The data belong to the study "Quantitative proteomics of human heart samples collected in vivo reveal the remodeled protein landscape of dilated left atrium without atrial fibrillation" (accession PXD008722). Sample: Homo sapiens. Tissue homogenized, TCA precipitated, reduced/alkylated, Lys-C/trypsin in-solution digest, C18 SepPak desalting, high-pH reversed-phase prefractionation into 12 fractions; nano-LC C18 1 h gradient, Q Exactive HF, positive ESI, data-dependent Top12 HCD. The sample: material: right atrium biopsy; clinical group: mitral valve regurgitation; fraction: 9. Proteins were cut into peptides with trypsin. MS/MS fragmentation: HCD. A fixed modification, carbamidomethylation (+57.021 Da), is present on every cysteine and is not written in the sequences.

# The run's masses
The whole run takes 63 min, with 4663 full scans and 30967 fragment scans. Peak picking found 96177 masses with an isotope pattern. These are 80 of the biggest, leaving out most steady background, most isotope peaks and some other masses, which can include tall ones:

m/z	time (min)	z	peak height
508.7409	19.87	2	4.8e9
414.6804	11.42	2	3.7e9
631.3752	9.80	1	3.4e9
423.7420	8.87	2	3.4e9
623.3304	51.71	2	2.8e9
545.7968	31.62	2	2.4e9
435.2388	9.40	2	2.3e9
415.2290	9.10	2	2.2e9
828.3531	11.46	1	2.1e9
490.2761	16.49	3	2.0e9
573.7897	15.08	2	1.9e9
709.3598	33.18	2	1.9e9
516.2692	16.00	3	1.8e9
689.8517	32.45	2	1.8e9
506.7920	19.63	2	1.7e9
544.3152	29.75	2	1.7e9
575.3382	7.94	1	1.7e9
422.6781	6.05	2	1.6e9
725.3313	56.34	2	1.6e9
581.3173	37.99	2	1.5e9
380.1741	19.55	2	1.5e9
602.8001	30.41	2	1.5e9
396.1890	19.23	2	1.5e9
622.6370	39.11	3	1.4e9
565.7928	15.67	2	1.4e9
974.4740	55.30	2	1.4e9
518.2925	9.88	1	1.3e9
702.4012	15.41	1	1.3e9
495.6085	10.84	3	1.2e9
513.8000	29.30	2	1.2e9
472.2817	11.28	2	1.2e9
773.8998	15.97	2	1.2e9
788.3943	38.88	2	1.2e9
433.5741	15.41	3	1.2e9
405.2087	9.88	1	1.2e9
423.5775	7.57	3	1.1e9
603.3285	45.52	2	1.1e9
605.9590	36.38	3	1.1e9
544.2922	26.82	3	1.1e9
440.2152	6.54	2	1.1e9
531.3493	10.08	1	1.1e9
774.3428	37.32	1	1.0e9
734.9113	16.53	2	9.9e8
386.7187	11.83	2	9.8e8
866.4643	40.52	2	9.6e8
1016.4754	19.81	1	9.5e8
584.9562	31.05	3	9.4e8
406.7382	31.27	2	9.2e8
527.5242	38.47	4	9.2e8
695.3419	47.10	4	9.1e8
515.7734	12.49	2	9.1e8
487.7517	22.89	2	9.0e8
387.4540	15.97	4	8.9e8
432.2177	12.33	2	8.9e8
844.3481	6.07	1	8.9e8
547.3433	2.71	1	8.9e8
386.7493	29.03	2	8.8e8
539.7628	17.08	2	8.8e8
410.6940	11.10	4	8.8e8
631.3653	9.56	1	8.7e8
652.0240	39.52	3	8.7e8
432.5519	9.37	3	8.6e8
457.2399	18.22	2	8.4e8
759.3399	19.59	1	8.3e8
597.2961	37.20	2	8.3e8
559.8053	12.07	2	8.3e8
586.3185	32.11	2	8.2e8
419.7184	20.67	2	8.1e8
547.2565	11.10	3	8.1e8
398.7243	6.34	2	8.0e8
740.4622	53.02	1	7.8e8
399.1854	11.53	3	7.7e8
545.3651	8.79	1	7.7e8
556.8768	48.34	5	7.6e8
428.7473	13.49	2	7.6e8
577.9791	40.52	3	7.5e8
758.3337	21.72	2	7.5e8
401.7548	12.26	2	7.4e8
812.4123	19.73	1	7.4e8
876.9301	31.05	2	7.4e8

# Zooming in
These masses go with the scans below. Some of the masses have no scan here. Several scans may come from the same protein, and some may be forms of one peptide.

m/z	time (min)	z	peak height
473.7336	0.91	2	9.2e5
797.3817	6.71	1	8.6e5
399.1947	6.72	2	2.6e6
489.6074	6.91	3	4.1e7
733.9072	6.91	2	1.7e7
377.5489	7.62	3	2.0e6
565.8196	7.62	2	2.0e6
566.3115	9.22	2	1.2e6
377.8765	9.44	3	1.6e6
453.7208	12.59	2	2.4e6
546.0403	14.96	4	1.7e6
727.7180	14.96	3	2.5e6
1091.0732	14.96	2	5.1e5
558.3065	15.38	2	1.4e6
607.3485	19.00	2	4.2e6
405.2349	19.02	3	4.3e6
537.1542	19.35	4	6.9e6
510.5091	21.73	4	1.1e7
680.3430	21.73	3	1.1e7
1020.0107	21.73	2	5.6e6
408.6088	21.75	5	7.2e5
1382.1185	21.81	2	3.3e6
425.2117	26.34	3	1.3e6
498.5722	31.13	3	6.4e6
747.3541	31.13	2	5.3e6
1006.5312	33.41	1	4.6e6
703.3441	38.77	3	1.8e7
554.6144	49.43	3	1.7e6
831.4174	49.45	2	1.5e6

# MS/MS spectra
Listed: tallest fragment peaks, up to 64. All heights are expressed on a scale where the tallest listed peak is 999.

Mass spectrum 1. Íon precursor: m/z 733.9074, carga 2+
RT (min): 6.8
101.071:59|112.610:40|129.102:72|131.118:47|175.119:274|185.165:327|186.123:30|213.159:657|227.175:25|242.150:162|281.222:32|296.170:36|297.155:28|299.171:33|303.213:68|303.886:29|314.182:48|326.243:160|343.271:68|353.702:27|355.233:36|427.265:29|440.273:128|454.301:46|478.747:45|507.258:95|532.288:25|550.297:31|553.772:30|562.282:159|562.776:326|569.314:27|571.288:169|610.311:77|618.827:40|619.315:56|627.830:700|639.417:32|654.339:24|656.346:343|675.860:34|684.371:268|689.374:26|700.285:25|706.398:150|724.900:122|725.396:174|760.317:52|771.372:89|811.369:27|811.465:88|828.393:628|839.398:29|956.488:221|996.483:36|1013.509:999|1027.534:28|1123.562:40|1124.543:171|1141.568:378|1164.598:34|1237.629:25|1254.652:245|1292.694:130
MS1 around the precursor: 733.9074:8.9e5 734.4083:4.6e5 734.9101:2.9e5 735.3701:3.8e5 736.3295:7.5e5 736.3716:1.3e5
Putative IDs:
1) VLLQGKGDSEHKR	99%
From: Myosin-9 (MYH9, P35579)
Fragment annotation:
| m/z | ion |
|---|---|
| 1013.509 | y9 |
| 627.830 | y11^2 |
| 213.159 | b2 |
| 828.393 | y7 |
| 1141.568 | y10 |
| 656.346 | y5 |
| 185.165 | a2 |
| 562.776 | y10-17^2 |
| 175.119 | y1 |
| 684.371 | y12^2 |
| 1254.652 | y11 |
| 956.488 | y8 |
| 725.396 | precursor-17^2 |
| 1124.543 | y10-17 |
| 571.288 | y10^2 |
| 242.150 | internal LQ |
| 326.243 | b3 |
| 562.282 | y10-18^2 |
| 1292.694 | b12 |
| 440.273 | y3 |
| 724.900 | precursor-18^2 |
| 507.258 | y9^2 |
| 771.372 | y6 |
| 811.465 | b8 |
| 303.213 | y2 |
| 101.071 | immonium Q |
| 619.315 | y11-17^2 |
| 314.182 | internal QGK |
| 454.301 | b4 |
| 478.747 | y8^2 |
| 618.827 | y11-18^2 |
| 1123.562 | y10-18 |
| 355.233 | internal LLQ |
| 996.483 | y9-17 |
| 1164.598 | b11 |
| 675.860 | y12-17^2 |
| 299.171 | internal LQG |
| 639.417 | b6 |
| 186.123 | internal GK |
| 427.265 | internal LQGK |
| 1027.534 | b10 |
| 811.369 | y7-17 |
| 569.314 | y4 |
| 227.175 | internal LL |
| 1237.629 | y11-17 |

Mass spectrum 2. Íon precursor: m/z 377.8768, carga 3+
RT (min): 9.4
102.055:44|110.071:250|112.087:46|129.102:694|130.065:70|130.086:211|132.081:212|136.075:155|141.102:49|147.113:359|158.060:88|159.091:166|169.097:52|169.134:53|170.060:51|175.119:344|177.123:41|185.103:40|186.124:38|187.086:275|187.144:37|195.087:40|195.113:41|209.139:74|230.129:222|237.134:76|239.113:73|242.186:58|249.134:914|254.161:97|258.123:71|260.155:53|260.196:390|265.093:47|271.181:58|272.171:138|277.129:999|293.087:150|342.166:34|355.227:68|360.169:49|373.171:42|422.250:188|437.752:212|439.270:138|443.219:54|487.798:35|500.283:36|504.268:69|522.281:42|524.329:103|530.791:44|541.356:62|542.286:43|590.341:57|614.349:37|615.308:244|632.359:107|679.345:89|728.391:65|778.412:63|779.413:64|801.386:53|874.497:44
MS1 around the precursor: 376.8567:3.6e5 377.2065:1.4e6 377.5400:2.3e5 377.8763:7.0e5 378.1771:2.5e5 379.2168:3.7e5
Putative IDs:
1) AWGGKKEN(deam)LK	99%
From: Fructose-bisphosphate aldolase A (ALDOA, P04075)
Fragment annotation:
| m/z | ion |
|---|---|
| 129.102 | y1-18 |
| 260.196 | y2 |
| 147.113 | y1 |
| 230.129 | a2 |
| 437.752 | y8^2 |
| 130.086 | y1-17 |
| 159.091 | immonium W |
| 632.359 | y5 |
| 258.123 | b2 |
| 504.268 | y4 |
| 242.186 | y2-18 |
| 102.055 | immonium E |
| 530.791 | y9^2 |
| 874.497 | y8 |
| 373.171 | internal KEN(deam) |
| 522.281 | y9-17^2 |
| 614.349 | y5-18 |

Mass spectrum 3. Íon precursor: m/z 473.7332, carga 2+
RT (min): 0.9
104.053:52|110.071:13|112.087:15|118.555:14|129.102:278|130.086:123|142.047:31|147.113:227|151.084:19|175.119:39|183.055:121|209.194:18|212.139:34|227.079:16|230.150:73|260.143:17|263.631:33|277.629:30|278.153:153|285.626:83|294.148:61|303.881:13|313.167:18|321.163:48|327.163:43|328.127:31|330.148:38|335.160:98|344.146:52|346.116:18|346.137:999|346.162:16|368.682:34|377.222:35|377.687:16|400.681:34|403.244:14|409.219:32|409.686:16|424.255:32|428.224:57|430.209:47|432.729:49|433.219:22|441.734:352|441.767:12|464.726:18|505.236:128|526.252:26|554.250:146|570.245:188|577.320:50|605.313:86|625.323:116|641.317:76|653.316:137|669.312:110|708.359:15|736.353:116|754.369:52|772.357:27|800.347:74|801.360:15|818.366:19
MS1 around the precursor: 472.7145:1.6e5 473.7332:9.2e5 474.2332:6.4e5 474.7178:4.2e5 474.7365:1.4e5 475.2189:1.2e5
Putative IDs:
1) M(ox)REHVMK	75%
From: Nucleobindin-1 (NUCB1, Q02818), if the peptide is right
Fragment annotation:
| m/z | ion |
|---|---|
| 441.734 | precursor-64^2 |
| 129.102 | y1-18 |
| 147.113 | y1 |
| 570.245 | b4 |
| 278.153 | y2 |
| 130.086 | y1-17 |
| 736.353 | b6-64 |
| 669.312 | b5 |
| 335.160 | b5^2 |
| 605.313 | b5-64 |
| 285.626 | b4^2 |
| 641.317 | a5 |
| 800.347 | b6 |
| 104.053 | immonium M |
| 377.222 | y3 |
| 400.681 | b6^2 |
| 772.357 | a6 |
| 464.726 | precursor-18^2 |
| 260.143 | y2-18 |
| 112.087 | immonium R-17 |
| 110.071 | immonium H |

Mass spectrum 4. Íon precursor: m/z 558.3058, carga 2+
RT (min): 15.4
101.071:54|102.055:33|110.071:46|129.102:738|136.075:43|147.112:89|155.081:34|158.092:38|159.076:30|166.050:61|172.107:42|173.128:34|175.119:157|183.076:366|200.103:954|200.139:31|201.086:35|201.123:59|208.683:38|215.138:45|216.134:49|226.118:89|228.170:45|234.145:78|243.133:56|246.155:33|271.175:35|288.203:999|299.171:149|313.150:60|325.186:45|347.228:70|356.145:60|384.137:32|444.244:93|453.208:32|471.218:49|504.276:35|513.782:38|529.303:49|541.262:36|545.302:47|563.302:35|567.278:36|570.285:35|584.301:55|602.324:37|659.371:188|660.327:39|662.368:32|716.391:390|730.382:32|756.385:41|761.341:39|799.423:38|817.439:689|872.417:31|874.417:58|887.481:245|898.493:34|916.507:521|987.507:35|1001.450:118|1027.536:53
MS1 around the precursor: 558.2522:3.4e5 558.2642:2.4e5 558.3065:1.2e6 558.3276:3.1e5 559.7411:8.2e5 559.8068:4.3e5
Putative IDs:
1) AQVTGPSQISK	99%
From: Microtubule-actin cross-linking factor 1, isoforms 1/2/3/4/5 (MACF1, Q9UPN3)
Fragment annotation:
| m/z | ion |
|---|---|
| 200.103 | b2 |
| 129.102 | y1-18 |
| 817.439 | y8 |
| 916.507 | y9 |
| 716.391 | y7 |
| 183.076 | b2-17 |
| 659.371 | y6 |
| 299.171 | b3 |
| 147.112 | y1 |
| 234.145 | y2 |
| 347.228 | y3 |
| 313.150 | internal PSQ |
| 201.123 | internal VT |
| 101.071 | immonium Q |
| 1027.536 | y10-17 |
| 216.134 | y2-18 |
| 172.107 | a2 |
| 799.423 | y8-18 |
| 513.782 | y10-18^2 |
| 271.175 | a3 |
| 173.128 | internal VT-28 |
| 898.493 | y9-18 |
| 155.081 | internal GP |
| 159.076 | internal TG |

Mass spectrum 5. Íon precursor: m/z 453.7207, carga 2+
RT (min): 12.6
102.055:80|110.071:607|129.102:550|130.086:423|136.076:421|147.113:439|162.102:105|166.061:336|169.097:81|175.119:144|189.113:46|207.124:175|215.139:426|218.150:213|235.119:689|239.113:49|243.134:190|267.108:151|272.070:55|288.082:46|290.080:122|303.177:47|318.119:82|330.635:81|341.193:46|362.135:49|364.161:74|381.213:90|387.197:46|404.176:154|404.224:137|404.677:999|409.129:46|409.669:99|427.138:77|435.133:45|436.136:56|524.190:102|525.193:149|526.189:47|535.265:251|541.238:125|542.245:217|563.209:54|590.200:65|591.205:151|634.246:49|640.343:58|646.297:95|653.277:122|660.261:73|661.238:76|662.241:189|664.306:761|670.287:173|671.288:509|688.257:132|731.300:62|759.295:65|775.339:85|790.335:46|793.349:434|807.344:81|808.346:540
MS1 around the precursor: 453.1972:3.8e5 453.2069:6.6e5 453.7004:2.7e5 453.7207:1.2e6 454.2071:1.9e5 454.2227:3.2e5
Putative IDs:
1) LEEMTQR	99%
From: Microtubule-actin cross-linking factor 1, isoforms 1/2/3/4/5 (MACF1, Q9UPN3) (or a close relative)
Fragment annotation:
| m/z | ion |
|---|---|
| 664.306 | y5 |
| 793.349 | y6 |
| 215.139 | a2 |
| 535.265 | y4 |
| 243.134 | b2 |
| 175.119 | y1 |
| 404.224 | y3 |
| 646.297 | y5-18 |
| 775.339 | y6-18 |
| 102.055 | immonium E |
| 362.135 | internal EMT |
| 303.177 | y2 |
| 387.197 | y3-17 |

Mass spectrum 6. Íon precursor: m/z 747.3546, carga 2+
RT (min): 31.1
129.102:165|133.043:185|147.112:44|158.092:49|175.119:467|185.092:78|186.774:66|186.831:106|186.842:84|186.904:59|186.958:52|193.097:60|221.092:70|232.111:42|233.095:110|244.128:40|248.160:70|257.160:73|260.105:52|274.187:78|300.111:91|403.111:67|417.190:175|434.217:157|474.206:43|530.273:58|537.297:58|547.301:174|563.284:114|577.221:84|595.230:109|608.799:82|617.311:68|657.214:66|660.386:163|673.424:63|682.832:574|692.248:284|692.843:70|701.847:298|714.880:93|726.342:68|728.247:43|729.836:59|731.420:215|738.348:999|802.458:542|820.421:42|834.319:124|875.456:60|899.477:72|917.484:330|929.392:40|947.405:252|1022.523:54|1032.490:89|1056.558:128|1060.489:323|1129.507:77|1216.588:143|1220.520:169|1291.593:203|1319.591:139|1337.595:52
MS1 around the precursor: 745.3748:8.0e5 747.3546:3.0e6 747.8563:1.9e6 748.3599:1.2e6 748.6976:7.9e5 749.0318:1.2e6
Putative IDs:
1) EMCRDAALLCVR	99%
From: Outer mitochondrial transmembrane helix translocase (ATAD1, Q8NBU5)
Fragment annotation:
| m/z | ion |
|---|---|
| 738.348 | precursor-18^2 |
| 682.832 | y11^2 |
| 802.458 | y7 |
| 175.119 | y1 |
| 917.484 | y8 |
| 1060.489 | b9 |
| 692.248 | b5 |
| 947.405 | b8 |
| 731.420 | y6 |
| 1291.593 | a11 |
| 133.043 | immonium C(cam) |
| 417.190 | y3-17 |
| 547.301 | y4 |
| 1220.520 | b10 |
| 660.386 | y5 |
| 434.217 | y3 |
| 1216.588 | y10-17 |
| 1319.591 | b11 |
| 1056.558 | y9-17 |
| 834.319 | b7 |
| 233.095 | a2 |
| 1032.490 | a9 |
| 577.221 | b4 |
| 608.799 | y10-17^2 |
| 274.187 | y2 |
| 257.160 | y2-17 |
| 899.477 | y8-18 |
| 617.311 | y10^2 |
| 403.111 | b3-18 |
| 530.273 | y4-17 |
| 537.297 | y9^2 |
| 260.105 | internal CV |
| 158.092 | y1-17 |
| 474.206 | b8^2 |
| 232.111 | internal CV-28 |
| 929.392 | b8-18 |

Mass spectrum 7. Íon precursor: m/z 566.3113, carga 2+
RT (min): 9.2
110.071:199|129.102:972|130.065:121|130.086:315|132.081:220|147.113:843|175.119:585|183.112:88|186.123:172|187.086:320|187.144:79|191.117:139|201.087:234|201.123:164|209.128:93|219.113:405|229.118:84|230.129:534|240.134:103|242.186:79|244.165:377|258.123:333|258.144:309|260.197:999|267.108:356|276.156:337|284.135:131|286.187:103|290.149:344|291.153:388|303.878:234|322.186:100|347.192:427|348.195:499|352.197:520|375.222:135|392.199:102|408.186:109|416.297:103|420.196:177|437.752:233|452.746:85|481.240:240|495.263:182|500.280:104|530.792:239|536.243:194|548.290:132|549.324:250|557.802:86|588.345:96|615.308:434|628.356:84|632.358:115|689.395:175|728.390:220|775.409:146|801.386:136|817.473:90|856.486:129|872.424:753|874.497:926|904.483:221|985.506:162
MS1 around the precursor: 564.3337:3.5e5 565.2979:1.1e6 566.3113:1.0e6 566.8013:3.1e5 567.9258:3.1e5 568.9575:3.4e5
The same neutral mass as scan 2, at another charge and at about the same time. Shared peaks include scan 2's b2, y1, y2, y5, y8, y8^2 and y9^2.
Putative IDs:
1) AWGGKKEN(deam)LK	99%
From: Fructose-bisphosphate aldolase A (ALDOA, P04075)
Fragment annotation:
| m/z | ion |
|---|---|
| 260.197 | y2 |
| 129.102 | y1-18 |
| 874.497 | y8 |
| 147.113 | y1 |
| 872.424 | b8 |
| 230.129 | a2 |
| 258.123 | b2 |
| 130.086 | y1-17 |
| 530.792 | y9^2 |
| 437.752 | y8^2 |
| 985.506 | b9 |
| 375.222 | y3 |
| 856.486 | y8-18 |
| 632.358 | y5 |
| 817.473 | y7 |
| 557.802 | precursor-17^2 |
| 628.356 | b6 |
| 242.186 | y2-18 |

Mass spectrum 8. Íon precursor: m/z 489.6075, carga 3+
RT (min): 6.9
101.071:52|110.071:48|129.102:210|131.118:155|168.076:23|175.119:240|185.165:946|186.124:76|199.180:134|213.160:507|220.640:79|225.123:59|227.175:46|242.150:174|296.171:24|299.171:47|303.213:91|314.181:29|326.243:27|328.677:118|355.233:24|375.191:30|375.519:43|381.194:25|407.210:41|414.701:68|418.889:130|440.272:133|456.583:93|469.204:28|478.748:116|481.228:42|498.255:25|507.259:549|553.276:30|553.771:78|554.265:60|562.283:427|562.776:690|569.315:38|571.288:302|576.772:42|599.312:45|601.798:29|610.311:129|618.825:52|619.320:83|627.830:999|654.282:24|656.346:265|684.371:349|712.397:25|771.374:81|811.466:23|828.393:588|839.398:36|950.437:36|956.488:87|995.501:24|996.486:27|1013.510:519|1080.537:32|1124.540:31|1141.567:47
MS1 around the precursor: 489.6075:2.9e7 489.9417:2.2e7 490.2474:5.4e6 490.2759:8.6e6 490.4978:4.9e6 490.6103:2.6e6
The same neutral mass as scan 1, at another charge and at about the same time. Recurring here: that scan's y8, y8^2, y9, y9^2, y10, y10^2, y11^2 and y12^2.
Putative IDs:
1) VLLQGKGDSEHKR	99%
From: Myosin-9 (MYH9, P35579)
Fragment annotation:
| m/z | ion |
|---|---|
| 627.830 | y11^2 |
| 185.165 | a2 |
| 562.776 | y10-17^2 |
| 828.393 | y7 |
| 507.259 | y9^2 |
| 1013.510 | y9 |
| 213.160 | b2 |
| 562.283 | y10-18^2 |
| 684.371 | y12^2 |
| 571.288 | y10^2 |
| 656.346 | y5 |
| 175.119 | y1 |
| 242.150 | internal LQ |
| 199.180 | internal LL-28 |
| 440.272 | y3 |
| 418.889 | y11^3 |
| 328.677 | y5^2 |
| 478.748 | y8^2 |
| 456.583 | y12^3 |
| 303.213 | y2 |
| 956.488 | y8 |
| 619.320 | y11-17^2 |
| 771.374 | y6 |
| 220.640 | y3^2 |
| 186.124 | internal GK |
| 414.701 | y7^2 |
| 101.071 | immonium Q |
| 618.825 | y11-18^2 |
| 110.071 | immonium H |
| 1141.567 | y10 |
| 299.171 | internal LQG |
| 227.175 | internal LL |
| 569.315 | y4 |
| 1124.540 | y10-17 |
| 314.181 | internal QGK |
| 996.486 | y9-17 |
| 326.243 | b3 |
| 498.255 | y9-18^2 |
| 381.194 | y10^3 |
| 995.501 | y9-18 |
| 355.233 | internal LLQ |
| 811.466 | b8 |

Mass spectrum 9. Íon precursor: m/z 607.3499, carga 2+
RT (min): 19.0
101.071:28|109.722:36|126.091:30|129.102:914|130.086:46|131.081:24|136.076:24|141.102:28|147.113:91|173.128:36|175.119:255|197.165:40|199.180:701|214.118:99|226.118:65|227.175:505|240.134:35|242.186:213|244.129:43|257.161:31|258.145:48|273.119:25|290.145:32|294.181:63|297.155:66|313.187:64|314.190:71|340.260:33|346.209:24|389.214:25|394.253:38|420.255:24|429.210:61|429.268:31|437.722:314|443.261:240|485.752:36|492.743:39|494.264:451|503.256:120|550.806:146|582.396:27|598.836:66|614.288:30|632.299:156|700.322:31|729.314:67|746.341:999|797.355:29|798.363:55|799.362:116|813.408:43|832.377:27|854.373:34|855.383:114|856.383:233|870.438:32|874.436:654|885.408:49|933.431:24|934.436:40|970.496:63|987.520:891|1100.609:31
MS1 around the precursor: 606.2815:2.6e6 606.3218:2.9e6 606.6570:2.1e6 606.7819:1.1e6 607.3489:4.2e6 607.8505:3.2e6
Putative IDs:
1) LILKNENVDR	99%
From: Outer mitochondrial transmembrane helix translocase (ATAD1, Q8NBU5)
Fragment annotation:
| m/z | ion |
|---|---|
| 746.341 | y6 |
| 987.520 | y8 |
| 199.180 | a2 |
| 874.436 | y7 |
| 227.175 | b2 |
| 494.264 | y8^2 |
| 437.722 | y7^2 |
| 175.119 | y1 |
| 242.186 | internal LK |
| 632.299 | y5 |
| 550.806 | y9^2 |
| 503.256 | y4 |
| 214.118 | internal NV |
| 729.314 | y6-17 |
| 598.836 | precursor-17^2 |
| 970.496 | y8-17 |
| 429.210 | y7-17^2 |
| 485.752 | y8-17^2 |
| 340.260 | b3 |
| 290.145 | y2 |
| 1100.609 | y9 |
| 614.288 | y5-18 |
| 582.396 | b5 |
| 273.119 | y2-17 |
| 389.214 | y3 |

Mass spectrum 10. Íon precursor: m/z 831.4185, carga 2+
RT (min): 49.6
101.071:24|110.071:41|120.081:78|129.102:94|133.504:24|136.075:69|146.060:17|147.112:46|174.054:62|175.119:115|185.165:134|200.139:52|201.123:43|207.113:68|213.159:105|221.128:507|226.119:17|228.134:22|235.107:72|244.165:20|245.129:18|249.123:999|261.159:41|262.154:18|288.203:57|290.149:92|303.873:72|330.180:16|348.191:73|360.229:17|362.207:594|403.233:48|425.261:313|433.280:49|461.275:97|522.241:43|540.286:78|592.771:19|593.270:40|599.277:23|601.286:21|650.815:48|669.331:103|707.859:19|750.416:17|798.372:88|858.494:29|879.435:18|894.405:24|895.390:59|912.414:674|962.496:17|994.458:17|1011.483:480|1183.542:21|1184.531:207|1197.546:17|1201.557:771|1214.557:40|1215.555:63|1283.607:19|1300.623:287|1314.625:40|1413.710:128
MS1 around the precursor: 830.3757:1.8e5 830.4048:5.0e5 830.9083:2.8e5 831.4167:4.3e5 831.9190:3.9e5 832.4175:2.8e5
Putative IDs:
1) TFLVW(kyn)VNEEDHLR	90%
From: Creatine kinase B-type (CKB, P12277)
Fragment annotation:
| m/z | ion |
|---|---|
| 249.123 | b2 |
| 1201.557 | y9 |
| 912.414 | y7 |
| 362.207 | b3 |
| 221.128 | a2 |
| 1011.483 | y8 |
| 425.261 | y3 |
| 1300.623 | y10 |
| 1184.531 | y9-17 |
| 185.165 | internal LV-28 |
| 1413.710 | y11 |
| 175.119 | y1 |
| 213.159 | internal LV |
| 669.331 | y5 |
| 461.275 | b4 |
| 290.149 | internal VW(kyn) |
| 798.372 | y6 |
| 540.286 | y4 |
| 120.081 | immonium F |
| 895.390 | y7-17 |
| 288.203 | y2 |
| 433.280 | a4 |
| 403.233 | internal LVW(kyn) |
| 650.815 | y10^2 |
| 110.071 | immonium H |
| 261.159 | internal FL |
| 894.405 | y7-18 |
| 601.286 | y9^2 |
| 1183.542 | y9-18 |
| 1283.607 | y10-17 |
| 592.771 | y9-17^2 |
| 262.154 | internal VW(kyn)-28 |
| 994.458 | y8-17 |
| 750.416 | b6 |
| 360.229 | internal FLV |

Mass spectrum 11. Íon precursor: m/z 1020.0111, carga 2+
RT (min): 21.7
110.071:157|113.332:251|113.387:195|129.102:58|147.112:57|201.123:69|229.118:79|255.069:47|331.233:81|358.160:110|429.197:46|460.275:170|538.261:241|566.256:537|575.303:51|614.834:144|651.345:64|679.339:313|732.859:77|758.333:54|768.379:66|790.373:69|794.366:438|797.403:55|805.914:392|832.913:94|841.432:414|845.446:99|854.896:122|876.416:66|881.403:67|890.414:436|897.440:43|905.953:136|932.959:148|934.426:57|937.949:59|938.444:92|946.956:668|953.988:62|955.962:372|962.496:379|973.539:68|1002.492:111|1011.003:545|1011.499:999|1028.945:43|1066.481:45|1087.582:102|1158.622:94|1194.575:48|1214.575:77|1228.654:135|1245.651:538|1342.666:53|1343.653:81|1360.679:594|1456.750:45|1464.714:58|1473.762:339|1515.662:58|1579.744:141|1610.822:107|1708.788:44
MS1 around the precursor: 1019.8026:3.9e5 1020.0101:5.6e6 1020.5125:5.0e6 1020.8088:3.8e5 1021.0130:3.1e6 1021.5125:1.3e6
Putative IDs:
1) DLEAHIDSANKNRDEAIK	99%
From: Myosin-9 (MYH9, P35579)
Fragment annotation:
| m/z | ion |
|---|---|
| 1011.499 | precursor-17^2 |
| 946.956 | b17^2 |
| 1360.679 | y12 |
| 1011.003 | precursor-18^2 |
| 1245.651 | y11 |
| 566.256 | b5 |
| 794.366 | b7 |
| 890.414 | b16^2 |
| 841.432 | y15^2 |
| 805.914 | y14^2 |
| 962.496 | y17^2 |
| 1473.762 | y13 |
| 679.339 | b6 |
| 538.261 | a5 |
| 460.275 | y4 |
| 110.071 | immonium H |
| 1579.744 | b14 |
| 905.953 | y16^2 |
| 854.896 | b15^2 |
| 358.160 | b3 |
| 1610.822 | y14 |
| 1087.582 | y9 |
| 845.446 | y7 |
| 1158.622 | y10 |
| 832.913 | y15-17^2 |
| 938.444 | b17-17^2 |
| 1343.653 | y12-17 |
| 331.233 | y3 |
| 229.118 | b2 |
| 732.859 | b13^2 |
| 201.123 | a2 |
| 790.373 | b14^2 |
| 973.539 | y8 |
| 881.403 | b8 |
| 651.345 | a6 |
| 953.988 | y17-17^2 |
| 937.949 | b17-18^2 |
| 129.102 | y1-18 |
| 1464.714 | b13 |
| 934.426 | b9-18 |
| 147.112 | y1 |
| 797.403 | y14-17^2 |
| 1342.666 | y12-18 |
| 575.303 | y5 |
| 1194.575 | b11 |
| 429.197 | b4 |
| 1066.481 | b10 |
| 1708.788 | b15 |
| 897.440 | y16-17^2 |

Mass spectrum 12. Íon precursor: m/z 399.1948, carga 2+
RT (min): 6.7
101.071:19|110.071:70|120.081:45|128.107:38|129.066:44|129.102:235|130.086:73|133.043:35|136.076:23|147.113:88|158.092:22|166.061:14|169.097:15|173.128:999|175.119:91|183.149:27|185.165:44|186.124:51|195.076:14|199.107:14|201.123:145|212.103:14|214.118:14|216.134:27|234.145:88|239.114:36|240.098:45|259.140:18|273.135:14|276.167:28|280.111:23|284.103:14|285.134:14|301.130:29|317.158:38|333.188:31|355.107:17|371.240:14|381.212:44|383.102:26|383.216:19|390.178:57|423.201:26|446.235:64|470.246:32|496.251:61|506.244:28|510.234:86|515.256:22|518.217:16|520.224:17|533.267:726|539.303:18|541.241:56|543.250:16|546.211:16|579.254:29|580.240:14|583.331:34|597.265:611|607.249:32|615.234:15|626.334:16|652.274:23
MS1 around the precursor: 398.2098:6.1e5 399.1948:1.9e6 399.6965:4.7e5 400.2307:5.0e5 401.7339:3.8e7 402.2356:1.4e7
Putative IDs:
1) SLSSM(ox)TR	99%
From: Coagulation factor XII (F12, P00748)
Fragment annotation:
| m/z | ion |
|---|---|
| 173.128 | a2 |
| 533.267 | y5-64 |
| 597.265 | y5 |
| 201.123 | b2 |
| 175.119 | y1 |
| 510.234 | y4 |
| 446.235 | y4-64 |
| 579.254 | y5-18 |
| 276.167 | y2 |
| 423.201 | y3 |
| 158.092 | y1-17 |
| 259.140 | y2-17 |
| 580.240 | y5-17 |

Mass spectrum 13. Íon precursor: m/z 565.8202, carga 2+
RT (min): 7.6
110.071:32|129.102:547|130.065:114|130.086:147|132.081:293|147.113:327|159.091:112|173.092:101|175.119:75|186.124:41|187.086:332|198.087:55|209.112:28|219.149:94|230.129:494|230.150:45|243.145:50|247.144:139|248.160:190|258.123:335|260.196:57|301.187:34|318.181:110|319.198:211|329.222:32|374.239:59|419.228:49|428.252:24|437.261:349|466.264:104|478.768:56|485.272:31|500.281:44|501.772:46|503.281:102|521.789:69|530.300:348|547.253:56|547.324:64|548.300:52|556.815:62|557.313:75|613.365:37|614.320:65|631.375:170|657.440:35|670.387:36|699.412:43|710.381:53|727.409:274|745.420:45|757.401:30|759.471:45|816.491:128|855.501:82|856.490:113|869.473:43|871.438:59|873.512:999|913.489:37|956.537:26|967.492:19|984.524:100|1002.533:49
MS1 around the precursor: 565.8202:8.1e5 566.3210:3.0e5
Against scan 7, the neutral mass is about 0.98 Da lighter. The peaks in common include scan 7's b2, y1 and y2. Moved by the same mass: that scan's b8 to 871.438, b9 to 984.524, y3 to 374.239, y5 to 631.375, y7 to 816.491.
Putative IDs:
1) AWGGKKENLK	99%
From: Fructose-bisphosphate aldolase A (ALDOA, P04075)
Fragment annotation:
| m/z | ion |
|---|---|
| 873.512 | y8 |
| 129.102 | y1-18 |
| 230.129 | a2 |
| 437.261 | y8^2 |
| 530.300 | y9^2 |
| 258.123 | b2 |
| 147.113 | y1 |
| 631.375 | y5 |
| 130.086 | y1-17 |
| 816.491 | y7 |
| 856.490 | y8-17 |
| 159.091 | immonium W |
| 503.281 | y4 |
| 984.524 | b9 |
| 855.501 | y8-18 |
| 557.313 | precursor-18^2 M+1 |
| 521.789 | y9-17^2 |
| 556.815 | precursor-18^2 |
| 871.438 | b8 |
| 374.239 | y3 |
| 260.196 | y2 |
| 243.145 | internal GGK |
| 759.471 | y6 |
| 500.281 | internal KKEN |
| 186.124 | internal GK |
| 613.365 | y5-18 |
| 485.272 | y4-18 |
| 757.401 | b7 |
| 428.252 | y8-18^2 |
| 967.492 | b9-17 |

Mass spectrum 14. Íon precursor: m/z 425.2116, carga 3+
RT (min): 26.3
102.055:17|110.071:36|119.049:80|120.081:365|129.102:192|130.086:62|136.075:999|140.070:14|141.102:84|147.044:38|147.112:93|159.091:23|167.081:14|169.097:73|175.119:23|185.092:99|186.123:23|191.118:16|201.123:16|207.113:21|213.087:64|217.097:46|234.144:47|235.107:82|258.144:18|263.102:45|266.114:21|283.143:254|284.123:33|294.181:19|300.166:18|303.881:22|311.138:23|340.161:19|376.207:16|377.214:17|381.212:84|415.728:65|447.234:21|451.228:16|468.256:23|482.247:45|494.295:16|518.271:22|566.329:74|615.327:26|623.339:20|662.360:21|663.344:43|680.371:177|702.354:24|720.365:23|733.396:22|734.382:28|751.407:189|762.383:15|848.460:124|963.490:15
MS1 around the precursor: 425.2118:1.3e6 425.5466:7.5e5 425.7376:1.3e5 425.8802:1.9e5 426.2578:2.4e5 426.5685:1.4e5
Putative IDs:
1) YFDPANGKFSK	99%
From: Elongation factor 2 (EEF2, P13639)
Fragment annotation:
| m/z | ion |
|---|---|
| 136.075 | immonium Y |
| 120.081 | immonium F |
| 283.143 | a2 |
| 129.102 | y1-18 |
| 751.407 | y7 |
| 680.371 | y6 |
| 848.460 | y8 |
| 185.092 | internal DP-28 |
| 147.112 | y1 |
| 381.212 | y3 |
| 141.102 | internal PA-28 |
| 235.107 | internal FS |
| 566.329 | y5 |
| 169.097 | internal PA |
| 415.728 | y8-18^2 |
| 213.087 | internal DP |
| 130.086 | y1-17 |
| 234.144 | y2 |
| 217.097 | internal FS-18 |
| 263.102 | internal FD |
| 482.247 | y9^2 |
| 663.344 | y6-17 |
| 284.123 | internal DPA |
| 734.382 | y7-17 |
| 615.327 | internal PANGKF |
| 186.123 | internal GK |
| 468.256 | internal PANGK |
| 311.138 | b2 |
| 733.396 | y7-18 |
| 447.234 | internal NGKF |
| 207.113 | internal FS-28 |
| 662.360 | y6-18 |
| 340.161 | internal PANG |
| 300.166 | internal NGK |
| 376.207 | y7^2 |
| 963.490 | y9 |

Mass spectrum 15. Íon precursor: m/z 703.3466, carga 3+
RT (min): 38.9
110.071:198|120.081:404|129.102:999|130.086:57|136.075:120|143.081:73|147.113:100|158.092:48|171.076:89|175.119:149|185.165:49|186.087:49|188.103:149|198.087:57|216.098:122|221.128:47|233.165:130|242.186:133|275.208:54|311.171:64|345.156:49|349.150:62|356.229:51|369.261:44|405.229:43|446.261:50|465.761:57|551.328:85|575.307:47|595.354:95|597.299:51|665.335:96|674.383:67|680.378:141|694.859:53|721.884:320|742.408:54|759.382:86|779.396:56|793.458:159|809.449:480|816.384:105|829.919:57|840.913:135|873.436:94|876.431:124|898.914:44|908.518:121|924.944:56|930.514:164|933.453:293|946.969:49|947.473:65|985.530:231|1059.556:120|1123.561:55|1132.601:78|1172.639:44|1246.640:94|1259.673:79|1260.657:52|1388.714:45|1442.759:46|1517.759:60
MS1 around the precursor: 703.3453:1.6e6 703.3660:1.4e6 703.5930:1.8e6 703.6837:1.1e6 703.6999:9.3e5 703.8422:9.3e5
Putative IDs:
1) NTFSTDPVNFPNKAEGLEK	99%
From: Protein phosphatase 1 regulatory subunit 3A (PPP1R3A, Q16821)
Fragment annotation:
| m/z | ion |
|---|---|
| 129.102 | y1-18 |
| 120.081 | immonium F |
| 721.884 | y13^2 |
| 985.530 | y9 |
| 188.103 | a2 |
| 216.098 | b2 |
| 147.113 | y1 |
| 665.335 | y18^3 |
| 873.436 | y16^2 |
| 1246.640 | y11 |
| 1132.601 | y10 |
| 947.473 | y17^2 M+1 |
| 311.171 | internal PVN |
| 829.919 | y15^2 |
| 130.086 | y1-17 |
| 198.087 | b2-18 |
| 779.396 | y14^2 |
| 597.299 | internal PNKAEG |
| 446.261 | y4 |
| 946.969 | y17^2 |
| 345.156 | b3-18 |
| 575.307 | y5 |
| 1442.759 | y13 |
Probably co-isolated: LKNAYEESLEHLETFKR (3+), giving y1 175.119, b2 242.186, b3 356.229, y4 551.328, y6 793.458, y7 930.514, y8 1059.556, y9 1172.639, y10 1259.673, y11 1388.714, y12 1517.759

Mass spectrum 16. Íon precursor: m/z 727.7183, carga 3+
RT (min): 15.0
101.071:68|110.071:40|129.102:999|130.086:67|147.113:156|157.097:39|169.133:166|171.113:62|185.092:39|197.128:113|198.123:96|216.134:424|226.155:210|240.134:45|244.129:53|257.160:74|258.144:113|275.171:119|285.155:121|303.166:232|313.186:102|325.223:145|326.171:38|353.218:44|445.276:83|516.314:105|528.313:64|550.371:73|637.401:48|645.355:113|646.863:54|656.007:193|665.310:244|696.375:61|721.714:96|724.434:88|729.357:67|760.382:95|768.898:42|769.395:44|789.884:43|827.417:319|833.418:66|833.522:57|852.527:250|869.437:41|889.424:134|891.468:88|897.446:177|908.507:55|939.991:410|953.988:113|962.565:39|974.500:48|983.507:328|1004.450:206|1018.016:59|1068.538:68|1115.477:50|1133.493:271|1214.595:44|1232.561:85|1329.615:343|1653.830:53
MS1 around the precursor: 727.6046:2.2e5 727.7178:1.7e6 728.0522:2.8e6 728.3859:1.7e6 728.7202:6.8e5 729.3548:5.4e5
Putative IDs:
1) SKSPKPVKPVEDEDEAGLQK	99%
From: Protocadherin-1 (PCDH1, Q08174)
Fragment annotation:
| m/z | ion |
|---|---|
| 129.102 | y1-18 |
| 216.134 | b2 |
| 939.991 | y17^2 |
| 1329.615 | y12 |
| 983.507 | y18^2 |
| 827.417 | y15^2 |
| 1133.493 | y10 |
| 852.527 | b8 |
| 665.310 | y12^2 |
| 303.166 | b3 |
| 226.155 | internal PK |
| 1004.450 | y9 |
| 656.007 | y18^3 |
| 897.446 | b17^2 |
| 169.133 | internal PV-28 |
| 147.113 | y1 |
| 325.223 | internal KPV |
| 889.424 | y8 |
| 285.155 | b3-18 |
| 275.171 | y2 |
| 258.144 | y2-17 |
| 197.128 | internal PV |
| 645.355 | y6 |
| 953.988 | b18^2 |
| 516.314 | y5 |
| 313.186 | b6^2 |
| 198.123 | b2-18 |
| 721.714 | precursor-18^3 |
| 760.382 | y7 |
| 891.468 | y16^2 |
| 724.434 | b7 |
| 1232.561 | y11 |
| 445.276 | y4 |
| 257.160 | y2-18 |
| 550.371 | internal PKPVK |
| 101.071 | immonium Q |
| 130.086 | y1-17 |
| 729.357 | y13^2 |
| 833.418 | b15^2 |
| 528.313 | b5 |
| 171.113 | internal GL |
| 1018.016 | b19^2 |
| 646.863 | b12^2 |
| 1653.830 | y15 |
| 1115.477 | y10-18 |
| 974.500 | y18-18^2 |
| 769.395 | b14^2 M+1 |
| 768.898 | b14^2 |
| 157.097 | internal SP-28 |
| 185.092 | internal SP |
| 326.171 | internal PVE |

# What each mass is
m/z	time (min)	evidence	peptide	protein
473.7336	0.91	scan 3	M(ox)REHVMK (uncertain)	NUCB1, if the peptide is right
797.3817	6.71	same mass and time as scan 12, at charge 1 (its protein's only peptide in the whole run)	SLSSM(ox)TR	F12 (rests on one peptide)
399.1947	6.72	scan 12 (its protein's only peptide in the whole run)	SLSSM(ox)TR	F12 (rests on one peptide)
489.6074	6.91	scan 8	VLLQGKGDSEHKR	MYH9
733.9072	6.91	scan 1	VLLQGKGDSEHKR	MYH9
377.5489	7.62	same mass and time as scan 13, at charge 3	AWGGKKENLK	ALDOA
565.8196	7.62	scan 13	AWGGKKENLK	ALDOA
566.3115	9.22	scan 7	AWGGKKEN(deam)LK	ALDOA
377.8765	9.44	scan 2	AWGGKKEN(deam)LK	ALDOA
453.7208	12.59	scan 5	LEEMTQR	MACF1 (or a close relative)
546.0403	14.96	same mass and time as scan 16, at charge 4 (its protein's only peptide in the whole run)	SKSPKPVKPVEDEDEAGLQK	PCDH1 (rests on one peptide)
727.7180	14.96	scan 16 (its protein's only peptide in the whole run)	SKSPKPVKPVEDEDEAGLQK	PCDH1 (rests on one peptide)
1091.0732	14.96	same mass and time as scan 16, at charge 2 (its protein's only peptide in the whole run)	SKSPKPVKPVEDEDEAGLQK	PCDH1 (rests on one peptide)
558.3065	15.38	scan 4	AQVTGPSQISK	MACF1
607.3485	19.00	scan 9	LILKNENVDR	ATAD1
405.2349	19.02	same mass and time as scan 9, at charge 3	LILKNENVDR	ATAD1
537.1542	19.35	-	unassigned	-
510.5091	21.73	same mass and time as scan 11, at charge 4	DLEAHIDSANKNRDEAIK	MYH9
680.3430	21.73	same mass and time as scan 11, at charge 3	DLEAHIDSANKNRDEAIK	MYH9
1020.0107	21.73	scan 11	DLEAHIDSANKNRDEAIK	MYH9
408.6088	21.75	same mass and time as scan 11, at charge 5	DLEAHIDSANKNRDEAIK	MYH9
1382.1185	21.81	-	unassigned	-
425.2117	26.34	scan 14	YFDPANGKFSK	EEF2
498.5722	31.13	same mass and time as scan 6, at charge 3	EMCRDAALLCVR	ATAD1
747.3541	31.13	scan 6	EMCRDAALLCVR	ATAD1
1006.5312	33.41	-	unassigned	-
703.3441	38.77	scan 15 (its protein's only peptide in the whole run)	NTFSTDPVNFPNKAEGLEK	PPP1R3A (rests on one peptide)
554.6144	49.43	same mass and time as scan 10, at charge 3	TFLVW(kyn)VNEEDHLR	CKB
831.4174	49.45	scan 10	TFLVW(kyn)VNEEDHLR	CKB

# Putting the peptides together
- Scans 1, 8 and 11: 2 peptides of Myosin-9 (MYH9, P35579). These scans cover residues 1235-1247 and 1621-1638 of its 1960 residues.
- Scans 4 and 5: 2 peptides of Microtubule-actin cross-linking factor 1, isoforms 1/2/3/4/5 (MACF1, Q9UPN3). These scans cover residues 3126-3136 and 5010-5016 of its 7388 residues. 1 of the peptides could also come from a close relative.
- Scans 6 and 9: 2 peptides of Outer mitochondrial transmembrane helix translocase (ATAD1, Q8NBU5). These scans cover residues 271-280 and 301-312 of its 361 residues.